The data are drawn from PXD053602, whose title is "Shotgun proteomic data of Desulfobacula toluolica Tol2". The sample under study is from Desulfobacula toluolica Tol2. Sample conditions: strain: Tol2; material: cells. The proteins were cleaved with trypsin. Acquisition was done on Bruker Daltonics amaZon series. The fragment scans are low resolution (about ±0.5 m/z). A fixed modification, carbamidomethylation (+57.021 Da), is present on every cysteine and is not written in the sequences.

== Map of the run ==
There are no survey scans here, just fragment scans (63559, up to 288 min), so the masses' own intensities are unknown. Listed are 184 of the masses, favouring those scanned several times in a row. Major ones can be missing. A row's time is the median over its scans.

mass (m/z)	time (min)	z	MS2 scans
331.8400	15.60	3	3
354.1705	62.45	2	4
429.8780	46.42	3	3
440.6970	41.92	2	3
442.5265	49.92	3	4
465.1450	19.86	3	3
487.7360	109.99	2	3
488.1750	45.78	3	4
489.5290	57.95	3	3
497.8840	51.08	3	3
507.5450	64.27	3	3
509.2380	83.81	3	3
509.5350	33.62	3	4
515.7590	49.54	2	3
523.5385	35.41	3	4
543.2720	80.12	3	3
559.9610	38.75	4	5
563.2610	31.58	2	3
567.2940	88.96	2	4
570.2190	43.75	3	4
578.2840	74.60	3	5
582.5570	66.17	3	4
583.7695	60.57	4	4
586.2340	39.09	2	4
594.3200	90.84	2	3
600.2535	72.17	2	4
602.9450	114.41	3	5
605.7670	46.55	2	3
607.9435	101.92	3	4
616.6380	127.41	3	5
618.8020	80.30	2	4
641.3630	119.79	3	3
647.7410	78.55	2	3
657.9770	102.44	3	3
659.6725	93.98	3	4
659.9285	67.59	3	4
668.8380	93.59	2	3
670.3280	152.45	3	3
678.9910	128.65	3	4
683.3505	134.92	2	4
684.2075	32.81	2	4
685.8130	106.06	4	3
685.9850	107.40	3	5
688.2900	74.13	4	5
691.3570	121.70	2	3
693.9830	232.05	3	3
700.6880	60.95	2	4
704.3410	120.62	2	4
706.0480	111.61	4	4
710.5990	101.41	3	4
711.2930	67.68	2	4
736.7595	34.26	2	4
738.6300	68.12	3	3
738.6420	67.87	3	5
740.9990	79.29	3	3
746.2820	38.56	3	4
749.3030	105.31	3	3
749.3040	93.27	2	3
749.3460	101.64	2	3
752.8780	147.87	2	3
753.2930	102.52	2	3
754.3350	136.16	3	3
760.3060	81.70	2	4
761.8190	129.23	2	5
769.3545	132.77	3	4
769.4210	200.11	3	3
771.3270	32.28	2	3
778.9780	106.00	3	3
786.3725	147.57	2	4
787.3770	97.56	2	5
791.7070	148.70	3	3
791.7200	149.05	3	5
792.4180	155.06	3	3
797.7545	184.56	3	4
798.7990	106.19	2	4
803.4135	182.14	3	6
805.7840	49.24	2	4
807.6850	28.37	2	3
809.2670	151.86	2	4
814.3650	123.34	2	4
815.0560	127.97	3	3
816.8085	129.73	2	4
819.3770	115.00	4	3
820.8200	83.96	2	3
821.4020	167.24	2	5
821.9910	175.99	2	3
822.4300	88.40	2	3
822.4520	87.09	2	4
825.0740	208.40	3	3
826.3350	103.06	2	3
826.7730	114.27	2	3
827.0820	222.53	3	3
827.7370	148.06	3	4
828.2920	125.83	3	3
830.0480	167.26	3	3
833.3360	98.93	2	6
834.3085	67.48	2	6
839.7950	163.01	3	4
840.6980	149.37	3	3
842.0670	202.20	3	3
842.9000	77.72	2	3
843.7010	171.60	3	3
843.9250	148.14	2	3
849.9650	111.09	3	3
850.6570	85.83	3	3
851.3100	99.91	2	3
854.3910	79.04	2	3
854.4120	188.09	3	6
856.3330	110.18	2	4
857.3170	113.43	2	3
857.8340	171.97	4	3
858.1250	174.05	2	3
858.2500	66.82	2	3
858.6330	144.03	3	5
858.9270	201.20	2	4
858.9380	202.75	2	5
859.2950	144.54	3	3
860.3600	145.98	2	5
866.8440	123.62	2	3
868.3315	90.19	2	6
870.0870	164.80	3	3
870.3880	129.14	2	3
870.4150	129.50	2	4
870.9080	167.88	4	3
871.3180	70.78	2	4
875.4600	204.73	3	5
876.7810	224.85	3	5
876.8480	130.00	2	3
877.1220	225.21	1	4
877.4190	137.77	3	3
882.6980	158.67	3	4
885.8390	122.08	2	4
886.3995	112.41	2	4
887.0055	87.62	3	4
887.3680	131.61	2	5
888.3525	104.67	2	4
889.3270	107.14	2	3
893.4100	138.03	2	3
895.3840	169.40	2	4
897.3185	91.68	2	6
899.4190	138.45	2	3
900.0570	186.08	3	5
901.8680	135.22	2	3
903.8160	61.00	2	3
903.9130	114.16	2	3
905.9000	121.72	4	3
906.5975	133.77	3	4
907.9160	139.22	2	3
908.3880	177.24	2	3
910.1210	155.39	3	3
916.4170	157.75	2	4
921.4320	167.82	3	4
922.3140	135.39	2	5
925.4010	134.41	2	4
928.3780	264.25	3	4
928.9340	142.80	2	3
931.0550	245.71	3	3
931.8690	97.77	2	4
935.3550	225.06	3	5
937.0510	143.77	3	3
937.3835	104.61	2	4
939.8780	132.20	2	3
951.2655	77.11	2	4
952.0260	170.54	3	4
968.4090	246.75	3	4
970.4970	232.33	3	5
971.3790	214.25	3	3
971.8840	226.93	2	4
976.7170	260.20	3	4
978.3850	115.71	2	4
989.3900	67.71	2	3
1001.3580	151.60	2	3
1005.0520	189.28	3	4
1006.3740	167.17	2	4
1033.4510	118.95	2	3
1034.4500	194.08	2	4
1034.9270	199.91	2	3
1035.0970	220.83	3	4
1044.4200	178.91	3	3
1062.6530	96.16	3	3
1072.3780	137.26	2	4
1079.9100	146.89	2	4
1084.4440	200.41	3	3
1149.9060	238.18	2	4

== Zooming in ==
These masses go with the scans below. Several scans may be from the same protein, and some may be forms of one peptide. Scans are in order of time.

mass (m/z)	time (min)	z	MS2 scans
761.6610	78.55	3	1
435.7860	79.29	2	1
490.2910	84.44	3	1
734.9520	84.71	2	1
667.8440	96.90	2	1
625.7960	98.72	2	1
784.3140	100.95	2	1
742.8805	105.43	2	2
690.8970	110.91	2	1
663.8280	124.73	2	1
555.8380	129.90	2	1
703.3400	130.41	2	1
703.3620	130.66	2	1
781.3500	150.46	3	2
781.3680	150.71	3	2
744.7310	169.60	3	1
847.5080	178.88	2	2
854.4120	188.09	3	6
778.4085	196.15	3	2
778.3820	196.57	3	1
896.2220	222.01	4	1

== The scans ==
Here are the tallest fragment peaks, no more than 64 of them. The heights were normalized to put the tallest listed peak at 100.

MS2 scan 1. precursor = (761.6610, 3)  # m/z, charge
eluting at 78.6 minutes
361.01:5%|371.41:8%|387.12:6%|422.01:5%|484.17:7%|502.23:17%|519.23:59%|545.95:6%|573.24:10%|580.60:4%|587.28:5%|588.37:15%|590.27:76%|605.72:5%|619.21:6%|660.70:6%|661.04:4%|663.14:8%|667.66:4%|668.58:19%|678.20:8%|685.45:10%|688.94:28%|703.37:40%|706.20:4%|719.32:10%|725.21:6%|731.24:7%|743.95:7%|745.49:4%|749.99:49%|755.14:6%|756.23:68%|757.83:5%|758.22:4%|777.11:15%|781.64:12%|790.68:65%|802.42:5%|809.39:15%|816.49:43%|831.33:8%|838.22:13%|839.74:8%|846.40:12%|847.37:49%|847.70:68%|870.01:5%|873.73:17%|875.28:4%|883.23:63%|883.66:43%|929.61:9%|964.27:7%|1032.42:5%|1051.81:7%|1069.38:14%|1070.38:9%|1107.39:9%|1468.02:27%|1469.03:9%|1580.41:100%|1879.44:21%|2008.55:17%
Proposed peptide: VGDCCANADGSSCIILANEEK, 0.99
Protein: propanoyl-CoA C-acyltransferase (TOL2_C11420, K0NE83)
What each peak is: 387.12 = y3-18; 519.23 = y4; 573.24 = y5-17; 590.27 = y5; 660.70 = y12^2+; 663.14 = b6; 668.58 = b13-18^2+; 678.20 = b13^2+; 685.45 = y6-18; 703.37 = y6; 725.21 = b14-18^2+; 777.11 = b7; 790.68 = b15^2+; 816.49 = y7; 831.33 = b8-17; 838.22 = b16-18^2+ or y16-17^2+; 846.40 = y16^2+; 847.70 = b16^2+; 873.73 = b17-18^2+; 883.23 = b17^2+; 929.61 = y8; 1069.38 = b20^2+; 1107.39 = b11; 1580.41 = b15

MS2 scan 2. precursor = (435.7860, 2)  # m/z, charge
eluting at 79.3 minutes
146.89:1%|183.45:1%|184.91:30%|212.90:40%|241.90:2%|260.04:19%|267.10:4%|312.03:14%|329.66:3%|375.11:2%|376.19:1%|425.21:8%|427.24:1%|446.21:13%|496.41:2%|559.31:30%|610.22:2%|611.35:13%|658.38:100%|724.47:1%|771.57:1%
Proposed peptide: VLVIADIK, 0.99
Protein: Electron transfer flavoprotein subunit alpha (bamP, K0NFR0)
What each peak is: 184.91 = a2; 212.90 = b2; 260.04 = y2; 312.03 = b3; 329.66 = y6^2+; 375.11 = y3; 425.21 = b4; 446.21 = y4; 559.31 = y5; 611.35 = b6; 658.38 = y6; 724.47 = b7

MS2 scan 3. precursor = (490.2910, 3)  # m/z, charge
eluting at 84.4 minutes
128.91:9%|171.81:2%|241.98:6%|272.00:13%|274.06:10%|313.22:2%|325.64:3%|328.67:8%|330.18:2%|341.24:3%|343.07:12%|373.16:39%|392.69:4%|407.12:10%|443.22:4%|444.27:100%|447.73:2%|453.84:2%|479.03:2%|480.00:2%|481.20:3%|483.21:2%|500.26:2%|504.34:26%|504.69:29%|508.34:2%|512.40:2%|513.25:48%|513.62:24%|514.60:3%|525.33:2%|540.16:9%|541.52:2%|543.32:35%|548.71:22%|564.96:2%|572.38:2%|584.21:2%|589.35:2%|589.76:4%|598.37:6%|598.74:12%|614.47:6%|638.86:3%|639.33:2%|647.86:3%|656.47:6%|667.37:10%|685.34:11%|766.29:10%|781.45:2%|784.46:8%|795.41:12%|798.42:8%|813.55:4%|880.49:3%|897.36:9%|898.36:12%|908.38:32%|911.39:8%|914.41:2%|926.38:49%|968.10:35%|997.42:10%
Proposed peptide: IKVNTEQLVAVVR, 0.98
Protein: Electron transfer flavoprotein subunit alpha (bamP, K0NFR0)
What each peak is: 241.98 = b2; 274.06 = y2; 328.67 = y6^2+; 341.24 = b3; 343.07 = b6^2+; 373.16 = y3; 392.69 = y7^2+; 407.12 = b7^2+; 444.27 = y4; 504.34 = b9-18^2+; 513.25 = b9^2+; 543.32 = y5; 548.71 = b10^2+; 598.74 = b11^2+; 614.47 = y11^2+; 638.86 = b12-18^2+; 647.86 = b12^2+; 656.47 = y6; 667.37 = b6-18; 685.34 = b6; 784.46 = y7; 795.41 = b7-18; 926.38 = b8

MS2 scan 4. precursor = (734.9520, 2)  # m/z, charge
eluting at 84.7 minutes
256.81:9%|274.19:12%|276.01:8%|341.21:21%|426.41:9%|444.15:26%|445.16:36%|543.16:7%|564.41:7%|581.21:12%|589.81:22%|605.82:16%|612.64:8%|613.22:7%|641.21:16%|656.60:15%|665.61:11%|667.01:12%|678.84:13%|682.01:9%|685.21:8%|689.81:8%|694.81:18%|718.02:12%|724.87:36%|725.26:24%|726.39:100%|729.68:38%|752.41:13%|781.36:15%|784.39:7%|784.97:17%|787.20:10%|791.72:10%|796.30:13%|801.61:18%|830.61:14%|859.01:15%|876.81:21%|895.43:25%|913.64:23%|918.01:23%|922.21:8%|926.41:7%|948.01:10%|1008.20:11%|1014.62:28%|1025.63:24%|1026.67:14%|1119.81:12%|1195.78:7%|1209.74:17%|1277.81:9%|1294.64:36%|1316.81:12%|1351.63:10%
Same neutral mass as scan 3, at another charge and at about the same time. Shared peaks include scan 3's b3, b6, b8, y2, y4, y5, y6 and y7.
Proposed peptide: IKVNTEQLVAVVR, 0.99
Protein: Electron transfer flavoprotein subunit alpha (bamP, K0NFR0)
What each peak is: 274.19 = y2; 341.21 = b3; 426.41 = y4-18; 444.15 = y4; 543.16 = y5; 656.60 = y6; 685.21 = b6; 726.39 = p-18^2+; 784.39 = y7; 796.30 = b7-17; 913.64 = y8; 926.41 = b8; 1014.62 = y9; 1025.63 = b9; 1026.67 = b9 isotope; 1195.78 = b11; 1209.74 = y11-18; 1277.81 = b12-17; 1294.64 = b12

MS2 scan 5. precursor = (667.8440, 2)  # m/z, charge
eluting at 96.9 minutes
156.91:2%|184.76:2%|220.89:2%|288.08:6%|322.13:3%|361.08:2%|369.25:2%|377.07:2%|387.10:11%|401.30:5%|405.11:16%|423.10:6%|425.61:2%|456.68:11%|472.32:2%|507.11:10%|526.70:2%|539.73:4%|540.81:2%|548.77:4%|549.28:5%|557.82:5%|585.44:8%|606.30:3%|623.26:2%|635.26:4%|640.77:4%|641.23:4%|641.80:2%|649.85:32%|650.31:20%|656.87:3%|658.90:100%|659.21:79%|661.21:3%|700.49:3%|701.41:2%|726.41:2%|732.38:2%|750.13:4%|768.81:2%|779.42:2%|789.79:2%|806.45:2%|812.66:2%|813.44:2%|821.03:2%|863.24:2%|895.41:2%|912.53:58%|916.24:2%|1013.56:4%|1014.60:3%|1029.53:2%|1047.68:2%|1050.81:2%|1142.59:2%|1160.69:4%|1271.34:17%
Proposed peptide: YGTTPDDLALIR, 0.99
Protein: propanoyl-CoA C-acyltransferase (TOL2_C11420, K0NE83)
What each peak is: 288.08 = y2; 322.13 = b3; 401.30 = y3; 405.11 = b4-18; 423.10 = b4; 456.68 = y8^2+; 472.32 = y4; 507.11 = y9^2+; 557.82 = y10^2+; 585.44 = y5; 635.26 = b6; 658.90 = p-18^2+; 700.49 = y6; 732.38 = b7-18; 863.24 = b8; 912.53 = y8; 1013.56 = y9; 1014.60 = y9 isotope; 1029.53 = b10-18; 1142.59 = b11-18; 1160.69 = b11

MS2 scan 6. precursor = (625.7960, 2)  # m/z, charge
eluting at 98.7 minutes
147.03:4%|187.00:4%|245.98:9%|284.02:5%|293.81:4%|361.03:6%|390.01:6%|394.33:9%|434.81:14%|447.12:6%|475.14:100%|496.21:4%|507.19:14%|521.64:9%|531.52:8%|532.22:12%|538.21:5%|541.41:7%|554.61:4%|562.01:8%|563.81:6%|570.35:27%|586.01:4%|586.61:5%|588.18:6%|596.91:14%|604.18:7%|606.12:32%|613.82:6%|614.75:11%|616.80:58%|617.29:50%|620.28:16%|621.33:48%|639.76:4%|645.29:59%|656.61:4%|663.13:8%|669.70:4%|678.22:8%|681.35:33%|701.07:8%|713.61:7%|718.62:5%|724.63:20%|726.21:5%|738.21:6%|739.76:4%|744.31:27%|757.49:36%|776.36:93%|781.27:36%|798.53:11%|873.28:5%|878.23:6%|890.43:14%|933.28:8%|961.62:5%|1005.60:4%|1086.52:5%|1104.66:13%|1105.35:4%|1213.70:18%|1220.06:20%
Proposed peptide: TFEEVGINDVQ, 0.99
Protein: Nicotinate-nucleotide--dimethylbenzimidazole phosphoribosyltransferase (cobT, K0NCE1)
What each peak is: 147.03 = y1; 245.98 = y2; 475.14 = y4; 507.19 = b4; 570.35 = y5-18; 606.12 = b5; 616.80 = p-18^2+; 645.29 = y6; 663.13 = b6; 744.31 = y7; 776.36 = b7; 890.43 = b8; 1086.52 = b10-18; 1104.66 = b10

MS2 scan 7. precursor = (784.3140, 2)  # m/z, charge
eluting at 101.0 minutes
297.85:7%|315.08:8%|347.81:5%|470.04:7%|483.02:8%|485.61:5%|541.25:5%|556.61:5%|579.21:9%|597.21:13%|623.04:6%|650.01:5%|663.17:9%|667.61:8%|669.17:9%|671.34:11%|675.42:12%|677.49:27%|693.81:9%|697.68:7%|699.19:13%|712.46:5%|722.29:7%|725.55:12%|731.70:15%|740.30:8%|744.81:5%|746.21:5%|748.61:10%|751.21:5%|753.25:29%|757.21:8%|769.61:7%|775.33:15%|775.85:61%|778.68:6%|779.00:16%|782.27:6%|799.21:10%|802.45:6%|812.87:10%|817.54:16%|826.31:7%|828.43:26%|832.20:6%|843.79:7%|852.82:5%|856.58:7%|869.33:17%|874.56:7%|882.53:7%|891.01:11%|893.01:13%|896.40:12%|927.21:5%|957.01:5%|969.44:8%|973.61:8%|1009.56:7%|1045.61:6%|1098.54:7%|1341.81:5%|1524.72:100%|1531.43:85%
Proposed peptide: AFEMGYEAAQNYSS, 0.90
Protein: IorB2: indolepyruvate oxidoreductase, subunit B (iorB2, K0NJ66)
What each peak is: 470.04 = y4; 669.17 = y6; 671.34 = a6; 699.19 = b6; 722.29 = y7-18; 740.30 = y7; 775.33 = p-18^2+; 828.43 = b7; 869.33 = y8; 1098.54 = b10

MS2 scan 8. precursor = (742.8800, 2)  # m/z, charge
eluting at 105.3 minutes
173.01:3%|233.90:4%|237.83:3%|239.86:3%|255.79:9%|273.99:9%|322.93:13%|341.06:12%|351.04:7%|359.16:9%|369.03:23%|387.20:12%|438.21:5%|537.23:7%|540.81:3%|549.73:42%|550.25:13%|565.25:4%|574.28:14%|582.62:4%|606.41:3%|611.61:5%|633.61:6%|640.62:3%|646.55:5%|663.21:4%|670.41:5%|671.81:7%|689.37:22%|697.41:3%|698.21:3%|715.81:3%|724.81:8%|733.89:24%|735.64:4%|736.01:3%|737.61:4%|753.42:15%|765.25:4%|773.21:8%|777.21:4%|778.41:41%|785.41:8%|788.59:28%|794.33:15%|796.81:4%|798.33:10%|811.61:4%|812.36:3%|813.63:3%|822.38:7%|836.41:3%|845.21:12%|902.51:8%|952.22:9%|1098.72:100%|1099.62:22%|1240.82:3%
Proposed peptide: EGSIPVNVDGGLLSK, 0.95
Protein: propanoyl-CoA C-acyltransferase (TOL2_C11420, K0NE83)
What each peak is: 273.99 = b3; 359.16 = a4; 369.03 = b4-18; 387.20 = b4; 549.73 = y11^2+; 565.25 = b6-18; 574.28 = y6; 606.41 = y12^2+; 689.37 = y7; 697.41 = b7; 733.89 = p-18^2+; 778.41 = b8-18; 788.59 = y8; 902.51 = y9; 1098.72 = y11; 1099.62 = y11 isotope

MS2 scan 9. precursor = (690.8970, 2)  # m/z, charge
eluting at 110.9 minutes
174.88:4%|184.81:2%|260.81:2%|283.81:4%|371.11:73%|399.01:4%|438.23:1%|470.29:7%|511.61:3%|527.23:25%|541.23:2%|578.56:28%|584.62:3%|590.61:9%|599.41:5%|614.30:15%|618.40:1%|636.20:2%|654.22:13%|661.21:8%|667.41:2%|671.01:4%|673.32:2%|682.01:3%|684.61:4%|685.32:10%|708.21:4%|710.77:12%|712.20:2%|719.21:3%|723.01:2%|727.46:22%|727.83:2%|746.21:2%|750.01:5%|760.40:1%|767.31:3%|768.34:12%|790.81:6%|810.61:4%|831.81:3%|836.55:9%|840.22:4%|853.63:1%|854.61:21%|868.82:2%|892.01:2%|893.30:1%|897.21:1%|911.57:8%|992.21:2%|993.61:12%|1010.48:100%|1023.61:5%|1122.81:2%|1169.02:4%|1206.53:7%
Proposed peptide: VLGEAALISGVPVR, 0.99
Protein: IorB2: indolepyruvate oxidoreductase, subunit B (iorB2, K0NJ66)
What each peak is: 371.11 = y3; 399.01 = b4; 527.23 = y5; 541.23 = b6; 614.30 = y6; 654.22 = b7; 682.01 = p-18^2+; 727.46 = y7; 767.31 = b8; 836.55 = b9-18; 854.61 = b9; 1010.48 = b11; 1206.53 = b13

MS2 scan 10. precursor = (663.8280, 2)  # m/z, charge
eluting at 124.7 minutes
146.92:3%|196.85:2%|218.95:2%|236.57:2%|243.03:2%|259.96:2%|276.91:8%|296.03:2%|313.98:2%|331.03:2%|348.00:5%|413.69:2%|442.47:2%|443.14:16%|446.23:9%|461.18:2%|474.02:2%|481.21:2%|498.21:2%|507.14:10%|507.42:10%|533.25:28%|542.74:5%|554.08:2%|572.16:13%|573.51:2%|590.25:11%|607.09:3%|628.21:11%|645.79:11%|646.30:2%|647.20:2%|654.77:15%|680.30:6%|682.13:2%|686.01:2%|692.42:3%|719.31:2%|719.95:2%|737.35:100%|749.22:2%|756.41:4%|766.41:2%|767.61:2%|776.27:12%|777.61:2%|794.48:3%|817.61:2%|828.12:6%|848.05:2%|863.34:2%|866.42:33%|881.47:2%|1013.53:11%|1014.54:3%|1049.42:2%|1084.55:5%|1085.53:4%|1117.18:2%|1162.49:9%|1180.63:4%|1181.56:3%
Proposed peptide: ELAFEGFSDALK, 0.99
Protein: propanoyl-CoA C-acyltransferase (TOL2_C11420, K0NE83)
What each peak is: 443.14 = b4-18; 446.23 = y4; 461.18 = b4; 507.14 = y9^2+; 533.25 = y5; 542.74 = y10^2+; 572.16 = b5-18; 590.25 = b5; 654.77 = p-18^2+; 680.30 = y6; 719.31 = y7-18; 737.35 = y7; 766.41 = a7; 776.27 = b7-18; 794.48 = b7; 863.34 = b8-18; 866.42 = y8; 881.47 = b8; 1013.53 = y9; 1014.54 = y9 isotope; 1049.42 = b10-18; 1084.55 = y10; 1162.49 = b11-18

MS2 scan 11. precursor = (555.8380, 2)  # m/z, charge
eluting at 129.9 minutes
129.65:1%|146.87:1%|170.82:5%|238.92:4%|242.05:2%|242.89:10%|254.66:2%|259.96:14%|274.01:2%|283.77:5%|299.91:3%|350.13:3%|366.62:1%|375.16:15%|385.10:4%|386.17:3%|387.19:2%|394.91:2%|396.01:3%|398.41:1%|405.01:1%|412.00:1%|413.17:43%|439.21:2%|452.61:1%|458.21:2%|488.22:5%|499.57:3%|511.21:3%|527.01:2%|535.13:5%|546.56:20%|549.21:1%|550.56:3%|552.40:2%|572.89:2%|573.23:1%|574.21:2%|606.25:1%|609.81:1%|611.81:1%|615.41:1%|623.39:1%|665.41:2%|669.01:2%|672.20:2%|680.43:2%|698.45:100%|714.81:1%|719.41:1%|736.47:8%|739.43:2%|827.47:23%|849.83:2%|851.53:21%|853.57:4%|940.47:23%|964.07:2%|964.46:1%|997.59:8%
Proposed peptide: LGLEPLIDLK, 0.99
Protein: Nicotinate-nucleotide--dimethylbenzimidazole phosphoribosyltransferase (cobT, K0NCE1)
What each peak is: 259.96 = y2; 375.16 = y3; 385.10 = a4; 413.17 = b4; 488.22 = y4; 499.57 = y9^2+; 546.56 = p-18^2+; 698.45 = y6; 736.47 = b7; 827.47 = y7; 851.53 = b8; 940.47 = y8; 997.59 = y9

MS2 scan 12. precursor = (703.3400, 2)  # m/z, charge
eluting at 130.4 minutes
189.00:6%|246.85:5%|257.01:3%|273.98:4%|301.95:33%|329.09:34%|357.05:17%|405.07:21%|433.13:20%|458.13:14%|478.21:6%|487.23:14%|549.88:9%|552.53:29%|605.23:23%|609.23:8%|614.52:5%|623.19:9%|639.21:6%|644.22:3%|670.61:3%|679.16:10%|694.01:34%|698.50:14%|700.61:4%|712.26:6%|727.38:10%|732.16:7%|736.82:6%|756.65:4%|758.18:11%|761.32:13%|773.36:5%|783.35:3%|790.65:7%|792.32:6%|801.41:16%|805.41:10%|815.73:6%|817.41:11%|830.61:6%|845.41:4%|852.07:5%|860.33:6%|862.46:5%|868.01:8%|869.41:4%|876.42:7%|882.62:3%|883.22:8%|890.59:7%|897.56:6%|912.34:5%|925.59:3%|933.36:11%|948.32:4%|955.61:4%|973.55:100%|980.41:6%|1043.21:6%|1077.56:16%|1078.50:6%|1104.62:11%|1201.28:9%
Proposed peptide: MGIMPASLFEPGR, 0.99
Protein: SucD2: succinyl-CoA ligase, alpha subunit (sucD2, K0NLV9)
What each peak is: 189.00 = b2; 273.98 = a3; 301.95 = b3; 329.09 = y3; 405.07 = a4; 433.13 = b4; 458.13 = y4; 487.23 = y9^2+; 605.23 = y5; 609.23 = y11^2+; 694.01 = p-18^2+; 773.36 = a8; 783.35 = b8-18; 801.41 = b8; 805.41 = y7; 876.42 = y8; 948.32 = b9; 955.61 = y9-18; 973.55 = y9; 1077.56 = b10; 1078.50 = b10 isotope; 1104.62 = y10

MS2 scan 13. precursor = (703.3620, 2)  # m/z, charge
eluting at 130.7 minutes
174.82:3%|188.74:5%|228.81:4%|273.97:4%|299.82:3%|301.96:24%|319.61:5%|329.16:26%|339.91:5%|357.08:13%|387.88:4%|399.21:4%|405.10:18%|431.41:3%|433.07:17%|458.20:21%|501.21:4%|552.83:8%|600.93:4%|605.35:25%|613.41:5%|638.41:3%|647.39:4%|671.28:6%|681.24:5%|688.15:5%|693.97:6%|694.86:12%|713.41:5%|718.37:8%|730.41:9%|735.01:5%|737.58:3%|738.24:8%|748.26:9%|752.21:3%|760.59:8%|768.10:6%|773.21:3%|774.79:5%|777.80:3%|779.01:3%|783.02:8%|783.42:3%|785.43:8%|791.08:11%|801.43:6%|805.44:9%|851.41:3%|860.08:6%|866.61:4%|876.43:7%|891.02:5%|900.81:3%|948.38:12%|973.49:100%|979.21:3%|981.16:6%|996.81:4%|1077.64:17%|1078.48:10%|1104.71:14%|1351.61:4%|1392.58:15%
Same precursor as scan 12 and at about the same time. Recurring here: scan 12's b10, y3, y4, y5, y7, y8, y9 and y10.
Proposed peptide: MGIMPASLFEPGR, 0.99
Protein: SucD2: succinyl-CoA ligase, alpha subunit (sucD2, K0NLV9)
What each peak is: 301.96 = b3; 329.16 = y3; 405.10 = a4; 433.07 = b4; 458.20 = y4; 552.83 = y10^2+; 605.35 = y5; 688.15 = b7; 718.37 = y6; 783.42 = b8-18; 801.43 = b8; 805.44 = y7; 876.43 = y8; 948.38 = b9; 973.49 = y9; 1077.64 = b10; 1078.48 = b10 isotope; 1104.71 = y10

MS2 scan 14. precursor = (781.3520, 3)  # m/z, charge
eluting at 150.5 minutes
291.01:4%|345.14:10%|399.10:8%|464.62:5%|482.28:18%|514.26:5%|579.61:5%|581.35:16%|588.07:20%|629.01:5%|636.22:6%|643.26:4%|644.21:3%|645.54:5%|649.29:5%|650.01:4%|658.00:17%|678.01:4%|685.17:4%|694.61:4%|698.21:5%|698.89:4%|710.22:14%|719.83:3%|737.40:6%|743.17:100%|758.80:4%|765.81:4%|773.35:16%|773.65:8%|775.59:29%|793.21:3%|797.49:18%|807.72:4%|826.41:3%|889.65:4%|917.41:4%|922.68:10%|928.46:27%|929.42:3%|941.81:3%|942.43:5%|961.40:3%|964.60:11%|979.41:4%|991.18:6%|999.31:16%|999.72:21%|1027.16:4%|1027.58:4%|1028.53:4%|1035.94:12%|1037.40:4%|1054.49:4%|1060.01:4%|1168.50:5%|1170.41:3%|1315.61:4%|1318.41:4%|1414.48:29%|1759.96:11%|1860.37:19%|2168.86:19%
Proposed peptide: DRPEGMGYFDFVMSEVHGLR, 0.99
Protein: HgdB: predicted 2-hydroxyglutaryl-CoA dehydratase, beta subunit (hgdB, K0NSX6)
What each peak is: 291.01 = y5^2+; 345.14 = y3; 399.10 = y7^2+; 464.62 = y8^2+; 482.28 = y4; 514.26 = y9^2+; 581.35 = y5; 588.07 = y10^2+; 636.22 = y11-18^2+; 645.54 = y11^2+; 649.29 = b11-18^2+; 658.00 = b11^2+; 698.89 = b12-18^2+; 710.22 = y6; 743.17 = b7 or y19^3+; 773.35 = b13^2+; 775.59 = p-18^3+; 797.49 = y7; 807.72 = b14-18^2+; 922.68 = y16^2+ or b16-17^2+; 928.46 = y8; 929.42 = y8 isotope; 999.72 = b17^2+; 1035.94 = y18^2+; 1168.50 = b10; 1315.61 = b11; 1414.48 = b12

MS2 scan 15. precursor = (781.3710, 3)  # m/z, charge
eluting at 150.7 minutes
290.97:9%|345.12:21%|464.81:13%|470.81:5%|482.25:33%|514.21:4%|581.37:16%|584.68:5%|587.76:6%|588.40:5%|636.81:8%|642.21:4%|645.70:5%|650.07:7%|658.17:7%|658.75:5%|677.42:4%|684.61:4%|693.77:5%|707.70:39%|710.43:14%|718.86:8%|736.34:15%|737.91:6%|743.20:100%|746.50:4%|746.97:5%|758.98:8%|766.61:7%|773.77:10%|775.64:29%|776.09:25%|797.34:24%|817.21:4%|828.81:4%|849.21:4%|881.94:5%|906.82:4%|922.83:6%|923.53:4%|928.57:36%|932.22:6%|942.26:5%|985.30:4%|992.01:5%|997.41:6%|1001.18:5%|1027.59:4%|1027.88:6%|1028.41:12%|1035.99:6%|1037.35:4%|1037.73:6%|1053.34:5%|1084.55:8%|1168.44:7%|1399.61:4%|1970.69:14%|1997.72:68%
Same precursor as scan 14 and at about the same time. The peaks in common include scan 14's y5^2+, y6, y7, y8, y8^2+, y9^2+, y10^2+ and y18^2+.
Proposed peptide: DRPEGMGYFDFVMSEVHGLR, 0.99
Protein: HgdB: predicted 2-hydroxyglutaryl-CoA dehydratase, beta subunit (hgdB, K0NSX6)
What each peak is: 290.97 = y5^2+; 345.12 = y3; 464.81 = y8^2+; 482.25 = y4; 514.21 = y9^2+; 581.37 = y5; 584.68 = b10^2+; 587.76 = y10^2+; 636.81 = y11-17^2+ or y11-18^2+; 707.70 = b12^2+; 710.43 = y6; 718.86 = y12^2+; 743.20 = b7 or y19^3+; 773.77 = b13^2+; 775.64 = p-18^3+; 797.34 = y7; 828.81 = y14^2+; 922.83 = y16^2+; 928.57 = y8; 1027.59 = y9; 1028.41 = b18^2+; 1035.99 = y18^2+; 1053.34 = b9; 1084.55 = b19^2+; 1168.44 = b10; 1997.72 = b17

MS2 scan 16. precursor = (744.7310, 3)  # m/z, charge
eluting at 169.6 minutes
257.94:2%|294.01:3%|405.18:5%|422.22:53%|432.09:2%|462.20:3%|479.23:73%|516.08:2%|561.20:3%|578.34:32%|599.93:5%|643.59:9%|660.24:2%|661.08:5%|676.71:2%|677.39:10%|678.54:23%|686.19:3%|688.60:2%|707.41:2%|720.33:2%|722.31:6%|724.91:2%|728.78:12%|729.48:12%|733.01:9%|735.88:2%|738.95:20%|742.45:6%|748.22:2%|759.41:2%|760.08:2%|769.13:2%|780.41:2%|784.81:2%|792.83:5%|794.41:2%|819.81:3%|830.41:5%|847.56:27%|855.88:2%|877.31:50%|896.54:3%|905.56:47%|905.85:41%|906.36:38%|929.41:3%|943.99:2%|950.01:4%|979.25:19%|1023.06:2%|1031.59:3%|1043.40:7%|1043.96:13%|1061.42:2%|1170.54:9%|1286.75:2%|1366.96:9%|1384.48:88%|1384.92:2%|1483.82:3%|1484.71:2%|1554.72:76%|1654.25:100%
Proposed peptide: VAYSLIESGLHDVVAVVGFQK selected as M+1, 0.99
Protein: propanoyl-CoA C-acyltransferase (TOL2_C11420, K0NE83)
What each peak is: 405.18 = y3-17; 422.22 = y3; 462.20 = y4-17; 479.23 = y4; 578.34 = y5; 599.93 = y11^2+; 643.59 = b12^2+; 677.39 = y6; 728.78 = y14^2+; 742.45 = b14^2+; 792.83 = y15^2+; 830.41 = y8-17; 847.56 = y8; 877.31 = b17^2+; 896.54 = b18-18^2+; 905.56 = b18^2+; 979.25 = b19^2+; 1061.42 = y10; 1170.54 = b11; 1384.48 = b13; 1483.82 = b14; 1484.71 = b14 isotope; 1554.72 = b15

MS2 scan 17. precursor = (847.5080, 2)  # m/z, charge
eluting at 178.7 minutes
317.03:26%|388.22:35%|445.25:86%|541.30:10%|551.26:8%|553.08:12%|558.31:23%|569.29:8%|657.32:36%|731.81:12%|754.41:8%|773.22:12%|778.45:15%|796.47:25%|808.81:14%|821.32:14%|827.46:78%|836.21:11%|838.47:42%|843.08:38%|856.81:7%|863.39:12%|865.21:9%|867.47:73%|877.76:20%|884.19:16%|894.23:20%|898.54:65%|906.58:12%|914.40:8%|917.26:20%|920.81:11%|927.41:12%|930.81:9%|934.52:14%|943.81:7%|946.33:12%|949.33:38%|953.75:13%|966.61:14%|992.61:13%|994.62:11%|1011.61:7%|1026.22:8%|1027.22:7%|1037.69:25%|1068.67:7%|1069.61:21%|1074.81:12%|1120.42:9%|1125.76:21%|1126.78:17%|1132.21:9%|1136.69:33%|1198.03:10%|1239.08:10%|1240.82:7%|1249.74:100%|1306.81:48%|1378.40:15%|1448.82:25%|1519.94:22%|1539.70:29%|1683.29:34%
Proposed peptide: VGGLEIGGLAGLVLGAAAR, 0.99
Protein: Nicotinate-nucleotide--dimethylbenzimidazole phosphoribosyltransferase (cobT, K0NCE1)
What each peak is: 388.22 = y4; 445.25 = y5; 541.30 = a6 or y6-17; 551.26 = b6-18; 558.31 = y6; 569.29 = b6; 657.32 = y7; 778.45 = b9-18; 796.47 = b9; 827.46 = y9; 838.47 = p-18^2+; 867.47 = b10; 898.54 = y10; 906.58 = b11-18; 994.62 = y11-17; 1011.61 = y11; 1037.69 = b12; 1068.67 = y12; 1125.76 = y13; 1126.78 = y13 isotope; 1136.69 = b13; 1249.74 = b14; 1306.81 = b15; 1448.82 = b17; 1519.94 = b18 or y17-18

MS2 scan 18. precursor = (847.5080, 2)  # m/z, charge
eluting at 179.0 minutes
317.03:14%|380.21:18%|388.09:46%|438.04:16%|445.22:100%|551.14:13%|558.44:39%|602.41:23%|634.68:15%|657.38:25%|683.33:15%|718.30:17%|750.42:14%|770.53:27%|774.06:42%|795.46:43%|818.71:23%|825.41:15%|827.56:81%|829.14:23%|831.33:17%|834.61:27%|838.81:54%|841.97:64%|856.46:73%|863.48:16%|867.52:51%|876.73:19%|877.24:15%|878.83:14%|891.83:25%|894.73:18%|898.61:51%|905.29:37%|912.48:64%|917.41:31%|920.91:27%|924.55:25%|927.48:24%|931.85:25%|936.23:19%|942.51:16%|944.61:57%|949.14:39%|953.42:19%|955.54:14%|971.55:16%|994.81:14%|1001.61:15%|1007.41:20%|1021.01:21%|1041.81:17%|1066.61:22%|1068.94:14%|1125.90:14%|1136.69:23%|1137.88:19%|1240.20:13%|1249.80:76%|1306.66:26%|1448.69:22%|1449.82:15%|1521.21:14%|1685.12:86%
Same precursor as scan 17 and at about the same time. Recurring here: that scan's b13, b14, y4, y5, y6, y7, y9 and y10.
Proposed peptide: VGGLEIGGLAGLVLGAAAR, 0.99
Protein: Nicotinate-nucleotide--dimethylbenzimidazole phosphoribosyltransferase (cobT, K0NCE1)
What each peak is: 388.09 = y4; 445.22 = y5; 558.44 = y6; 657.38 = y7; 683.33 = b8; 770.53 = y8; 827.56 = y9; 838.81 = p-18^2+; 867.52 = b10; 898.61 = y10; 924.55 = b11; 1136.69 = b13; 1137.88 = b13 isotope; 1249.80 = b14

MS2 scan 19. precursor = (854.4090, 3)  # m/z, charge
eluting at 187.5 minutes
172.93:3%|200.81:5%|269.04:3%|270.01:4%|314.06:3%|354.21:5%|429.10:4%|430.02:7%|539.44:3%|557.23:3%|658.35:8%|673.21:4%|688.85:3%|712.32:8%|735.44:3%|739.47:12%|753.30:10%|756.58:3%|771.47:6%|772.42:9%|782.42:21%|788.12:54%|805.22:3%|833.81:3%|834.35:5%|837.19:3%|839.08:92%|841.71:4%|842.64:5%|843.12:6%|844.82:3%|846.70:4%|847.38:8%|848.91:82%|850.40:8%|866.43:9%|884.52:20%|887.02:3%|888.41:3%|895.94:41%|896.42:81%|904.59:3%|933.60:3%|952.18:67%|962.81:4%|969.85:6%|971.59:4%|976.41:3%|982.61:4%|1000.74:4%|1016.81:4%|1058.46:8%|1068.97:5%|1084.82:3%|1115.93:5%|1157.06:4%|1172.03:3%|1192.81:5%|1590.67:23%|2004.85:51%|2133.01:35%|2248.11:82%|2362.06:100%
Proposed peptide: SLLDQTILSIDETLDEDAFHSAK, 0.90
Protein: Nicotinate-nucleotide--dimethylbenzimidazole phosphoribosyltransferase (cobT, K0NCE1)
What each peak is: 429.10 = b4; 539.44 = b5-18; 557.23 = b5; 658.35 = b6; 739.47 = y13^2+; 753.30 = b7-18 or b20^3+; 771.47 = b7; 788.12 = y21^3+; 839.08 = y15^2+; 866.43 = b8-18; 884.52 = b8; 887.02 = y16-18^2+; 896.42 = y16^2+; 904.59 = y8; 971.59 = b9; 1084.82 = b10; 1590.67 = y14; 2004.85 = y18; 2133.01 = y19; 2248.11 = y20

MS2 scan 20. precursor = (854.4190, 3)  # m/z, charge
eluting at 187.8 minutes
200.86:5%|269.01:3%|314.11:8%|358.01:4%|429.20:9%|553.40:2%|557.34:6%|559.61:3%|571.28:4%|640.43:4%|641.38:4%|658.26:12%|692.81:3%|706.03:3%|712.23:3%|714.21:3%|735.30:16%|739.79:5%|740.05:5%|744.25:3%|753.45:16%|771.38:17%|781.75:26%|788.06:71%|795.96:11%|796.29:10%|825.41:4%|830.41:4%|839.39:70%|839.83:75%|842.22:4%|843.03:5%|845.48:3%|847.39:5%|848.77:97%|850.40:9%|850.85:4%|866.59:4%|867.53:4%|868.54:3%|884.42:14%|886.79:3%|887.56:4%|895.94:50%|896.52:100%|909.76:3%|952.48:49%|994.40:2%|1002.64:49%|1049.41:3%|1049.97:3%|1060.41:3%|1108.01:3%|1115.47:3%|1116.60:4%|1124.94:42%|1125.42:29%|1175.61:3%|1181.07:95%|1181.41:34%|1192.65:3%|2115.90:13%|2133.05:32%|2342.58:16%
Same precursor as scan 19 and at about the same time. The peaks in common include scan 19's b5, b6, b7, b8, y13^2+, y16^2+, y19 and y21^3+.
Proposed peptide: SLLDQTILSIDETLDEDAFHSAK, 0.90
Protein: Nicotinate-nucleotide--dimethylbenzimidazole phosphoribosyltransferase (cobT, K0NCE1)
What each peak is: 314.11 = b3; 429.20 = b4; 557.34 = b5; 571.28 = y5-18; 640.43 = b6-18; 641.38 = b6-17; 658.26 = b6; 739.79 = y13^2+; 753.45 = b7-18; 771.38 = b7; 781.75 = y21-18^3+; 788.06 = y21^3+; 795.96 = y14^2+; 825.41 = y22^3+; 830.41 = y15-18^2+; 839.83 = y15^2+; 848.77 = p-18^3+; 866.59 = b8-18; 884.42 = b8; 886.79 = y16-18^2+; 895.94 = y16^2+; 952.48 = y17^2+; 1002.64 = y18^2+; 1060.41 = b19^2+; 1124.94 = y20^2+; 1181.07 = y21^2+; 2115.90 = y19-17; 2133.05 = y19

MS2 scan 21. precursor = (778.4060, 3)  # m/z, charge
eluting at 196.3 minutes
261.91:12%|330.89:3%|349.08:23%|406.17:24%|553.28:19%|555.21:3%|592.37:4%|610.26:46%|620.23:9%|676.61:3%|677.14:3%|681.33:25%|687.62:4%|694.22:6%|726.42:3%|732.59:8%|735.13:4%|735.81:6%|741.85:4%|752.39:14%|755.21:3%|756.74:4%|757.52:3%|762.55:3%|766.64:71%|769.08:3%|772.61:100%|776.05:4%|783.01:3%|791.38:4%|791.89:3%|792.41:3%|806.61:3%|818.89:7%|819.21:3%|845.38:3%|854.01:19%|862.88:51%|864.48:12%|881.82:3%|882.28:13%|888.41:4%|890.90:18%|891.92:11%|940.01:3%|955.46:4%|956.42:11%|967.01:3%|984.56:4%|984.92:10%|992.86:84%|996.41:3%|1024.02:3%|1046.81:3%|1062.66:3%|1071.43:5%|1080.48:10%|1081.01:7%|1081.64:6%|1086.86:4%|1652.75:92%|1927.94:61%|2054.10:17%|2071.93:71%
Proposed peptide: DQAGVDLVKELANDLAAGFGSSR, 0.99
Protein: Electron transfer flavoprotein subunit alpha (bamP, K0NFR0)
What each peak is: 349.08 = y3; 406.17 = y4; 553.28 = y5; 592.37 = y6-18; 610.26 = y6; 620.23 = b12^2+; 681.33 = y7; 752.39 = y8; 772.61 = p-18^3+; 791.38 = b15^2+; 862.88 = b17^2+; 882.28 = b18-18^2+ or b18-17^2+; 890.90 = b18^2+; 955.46 = b19-18^2+; 956.42 = b19-17^2+; 984.92 = b20-17^2+; 992.86 = b20^2+; 1080.48 = b22^2+; 1652.75 = b16; 1927.94 = b19; 2071.93 = b21

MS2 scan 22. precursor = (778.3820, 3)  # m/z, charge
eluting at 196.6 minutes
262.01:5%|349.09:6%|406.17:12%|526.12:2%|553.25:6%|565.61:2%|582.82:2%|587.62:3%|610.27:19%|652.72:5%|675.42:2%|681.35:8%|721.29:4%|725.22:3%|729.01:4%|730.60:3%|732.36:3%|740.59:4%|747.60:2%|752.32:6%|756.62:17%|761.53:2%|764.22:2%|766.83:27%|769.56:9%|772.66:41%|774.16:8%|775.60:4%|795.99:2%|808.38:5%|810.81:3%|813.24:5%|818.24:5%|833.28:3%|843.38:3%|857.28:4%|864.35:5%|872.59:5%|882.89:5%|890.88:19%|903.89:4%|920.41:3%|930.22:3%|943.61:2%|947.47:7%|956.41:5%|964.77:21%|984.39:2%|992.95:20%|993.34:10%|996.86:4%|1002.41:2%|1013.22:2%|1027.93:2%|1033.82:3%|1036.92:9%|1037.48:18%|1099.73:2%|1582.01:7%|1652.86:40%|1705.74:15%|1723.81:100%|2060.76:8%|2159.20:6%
The same precursor as scan 21 and at about the same time. The peaks in common include that scan's b18^2+, b20^2+, y3, y4, y5, y6, y7 and y8.
Proposed peptide: DQAGVDLVKELANDLAAGFGSSR, 0.90
Protein: Electron transfer flavoprotein subunit alpha (bamP, K0NFR0)
What each peak is: 262.01 = y2; 349.09 = y3; 406.17 = y4; 553.25 = y5; 610.27 = y6; 681.35 = y7; 752.32 = y8; 772.66 = p-18^3+; 890.88 = b18^2+; 964.77 = b19^2+; 992.95 = b20^2+; 1037.48 = b10-18; 1652.86 = b16; 1723.81 = b17

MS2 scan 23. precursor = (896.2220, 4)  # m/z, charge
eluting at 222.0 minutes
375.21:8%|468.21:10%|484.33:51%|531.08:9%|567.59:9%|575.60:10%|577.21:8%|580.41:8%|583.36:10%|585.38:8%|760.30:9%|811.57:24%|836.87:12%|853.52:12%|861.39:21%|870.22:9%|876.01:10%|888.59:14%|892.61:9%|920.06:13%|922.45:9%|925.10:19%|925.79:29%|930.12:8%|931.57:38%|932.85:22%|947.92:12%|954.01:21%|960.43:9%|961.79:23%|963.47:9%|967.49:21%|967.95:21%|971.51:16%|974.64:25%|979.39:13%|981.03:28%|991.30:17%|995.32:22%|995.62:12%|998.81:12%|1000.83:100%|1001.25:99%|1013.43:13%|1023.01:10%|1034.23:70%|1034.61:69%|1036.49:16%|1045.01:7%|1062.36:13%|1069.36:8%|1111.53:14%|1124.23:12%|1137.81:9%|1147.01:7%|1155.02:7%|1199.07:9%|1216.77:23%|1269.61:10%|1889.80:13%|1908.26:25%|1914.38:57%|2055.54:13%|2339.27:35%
Proposed peptide: VILAVNKDPEAPIFNVADYGIVGDLFEVVPVLR, 0.90
Protein: Electron transfer flavoprotein subunit alpha (bamP, K0NFR0)
What each peak is: 484.33 = y4; 583.36 = y5; 811.57 = y7; 853.52 = b8; 861.39 = b16^2+; 922.45 = y17-18^2+ or a9; 931.57 = y17^2+; 954.01 = b18^2+; 981.03 = y18^2+; 1111.53 = y20^2+ or b21-18^2+; 1124.23 = y31^3+; 1199.07 = b23^2+; 1216.77 = y22^2+; 2339.27 = b22

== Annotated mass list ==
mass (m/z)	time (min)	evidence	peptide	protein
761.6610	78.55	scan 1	VGDCCANADGSSCIILANEEK	propanoyl-CoA C-acyltransferase (K0NE83)
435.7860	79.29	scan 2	VLVIADIK	bamP
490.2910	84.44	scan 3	IKVNTEQLVAVVR	bamP
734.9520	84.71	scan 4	IKVNTEQLVAVVR	bamP
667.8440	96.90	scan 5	YGTTPDDLALIR	propanoyl-CoA C-acyltransferase (K0NE83)
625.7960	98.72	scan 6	TFEEVGINDVQ	cobT
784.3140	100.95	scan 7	AFEMGYEAAQNYSS	iorB2
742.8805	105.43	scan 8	EGSIPVNVDGGLLSK	propanoyl-CoA C-acyltransferase (K0NE83)
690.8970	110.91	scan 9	VLGEAALISGVPVR	iorB2
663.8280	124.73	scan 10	ELAFEGFSDALK	propanoyl-CoA C-acyltransferase (K0NE83)
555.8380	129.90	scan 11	LGLEPLIDLK	cobT
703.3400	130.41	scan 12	MGIMPASLFEPGR	sucD2
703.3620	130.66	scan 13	MGIMPASLFEPGR	sucD2
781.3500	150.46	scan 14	DRPEGMGYFDFVMSEVHGLR	hgdB
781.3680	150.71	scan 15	DRPEGMGYFDFVMSEVHGLR	hgdB
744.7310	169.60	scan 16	VAYSLIESGLHDVVAVVGFQK selected as M+1	propanoyl-CoA C-acyltransferase (K0NE83)
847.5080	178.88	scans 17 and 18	VGGLEIGGLAGLVLGAAAR	cobT
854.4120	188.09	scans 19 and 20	SLLDQTILSIDETLDEDAFHSAK	cobT
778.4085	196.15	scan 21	DQAGVDLVKELANDLAAGFGSSR	bamP
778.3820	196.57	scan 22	DQAGVDLVKELANDLAAGFGSSR	bamP
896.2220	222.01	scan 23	VILAVNKDPEAPIFNVADYGIVGDLFEVVPVLR	bamP

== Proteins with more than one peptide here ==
- Scans 1, 5, 8, 10 and 16: 5 peptides of propanoyl-CoA C-acyltransferase (TOL2_C11420, K0NE83). These scans cover residues 24-35, 92-112, 156-167, 208-228 and 321-335 of its 388 residues.
- Scans 2, 3, 4, 21, 22 and 23: 4 peptides of Electron transfer flavoprotein subunit alpha (bamP, K0NFR0). These scans cover residues 4-11, 141-153, 211-233 and 279-311 of its 319 residues.
- Scans 6, 11, 17, 18, 19 and 20: 4 peptides of Nicotinate-nucleotide--dimethylbenzimidazole phosphoribosyltransferase (cobT, K0NCE1). These scans cover residues 2-24, 241-259, 306-315 and 343-353 of its 353 residues.
- Scans 7 and 9: 2 peptides of IorB2: indolepyruvate oxidoreductase, subunit B (iorB2, K0NJ66). These scans cover residues 22-35 and 186-199 of its 199 residues.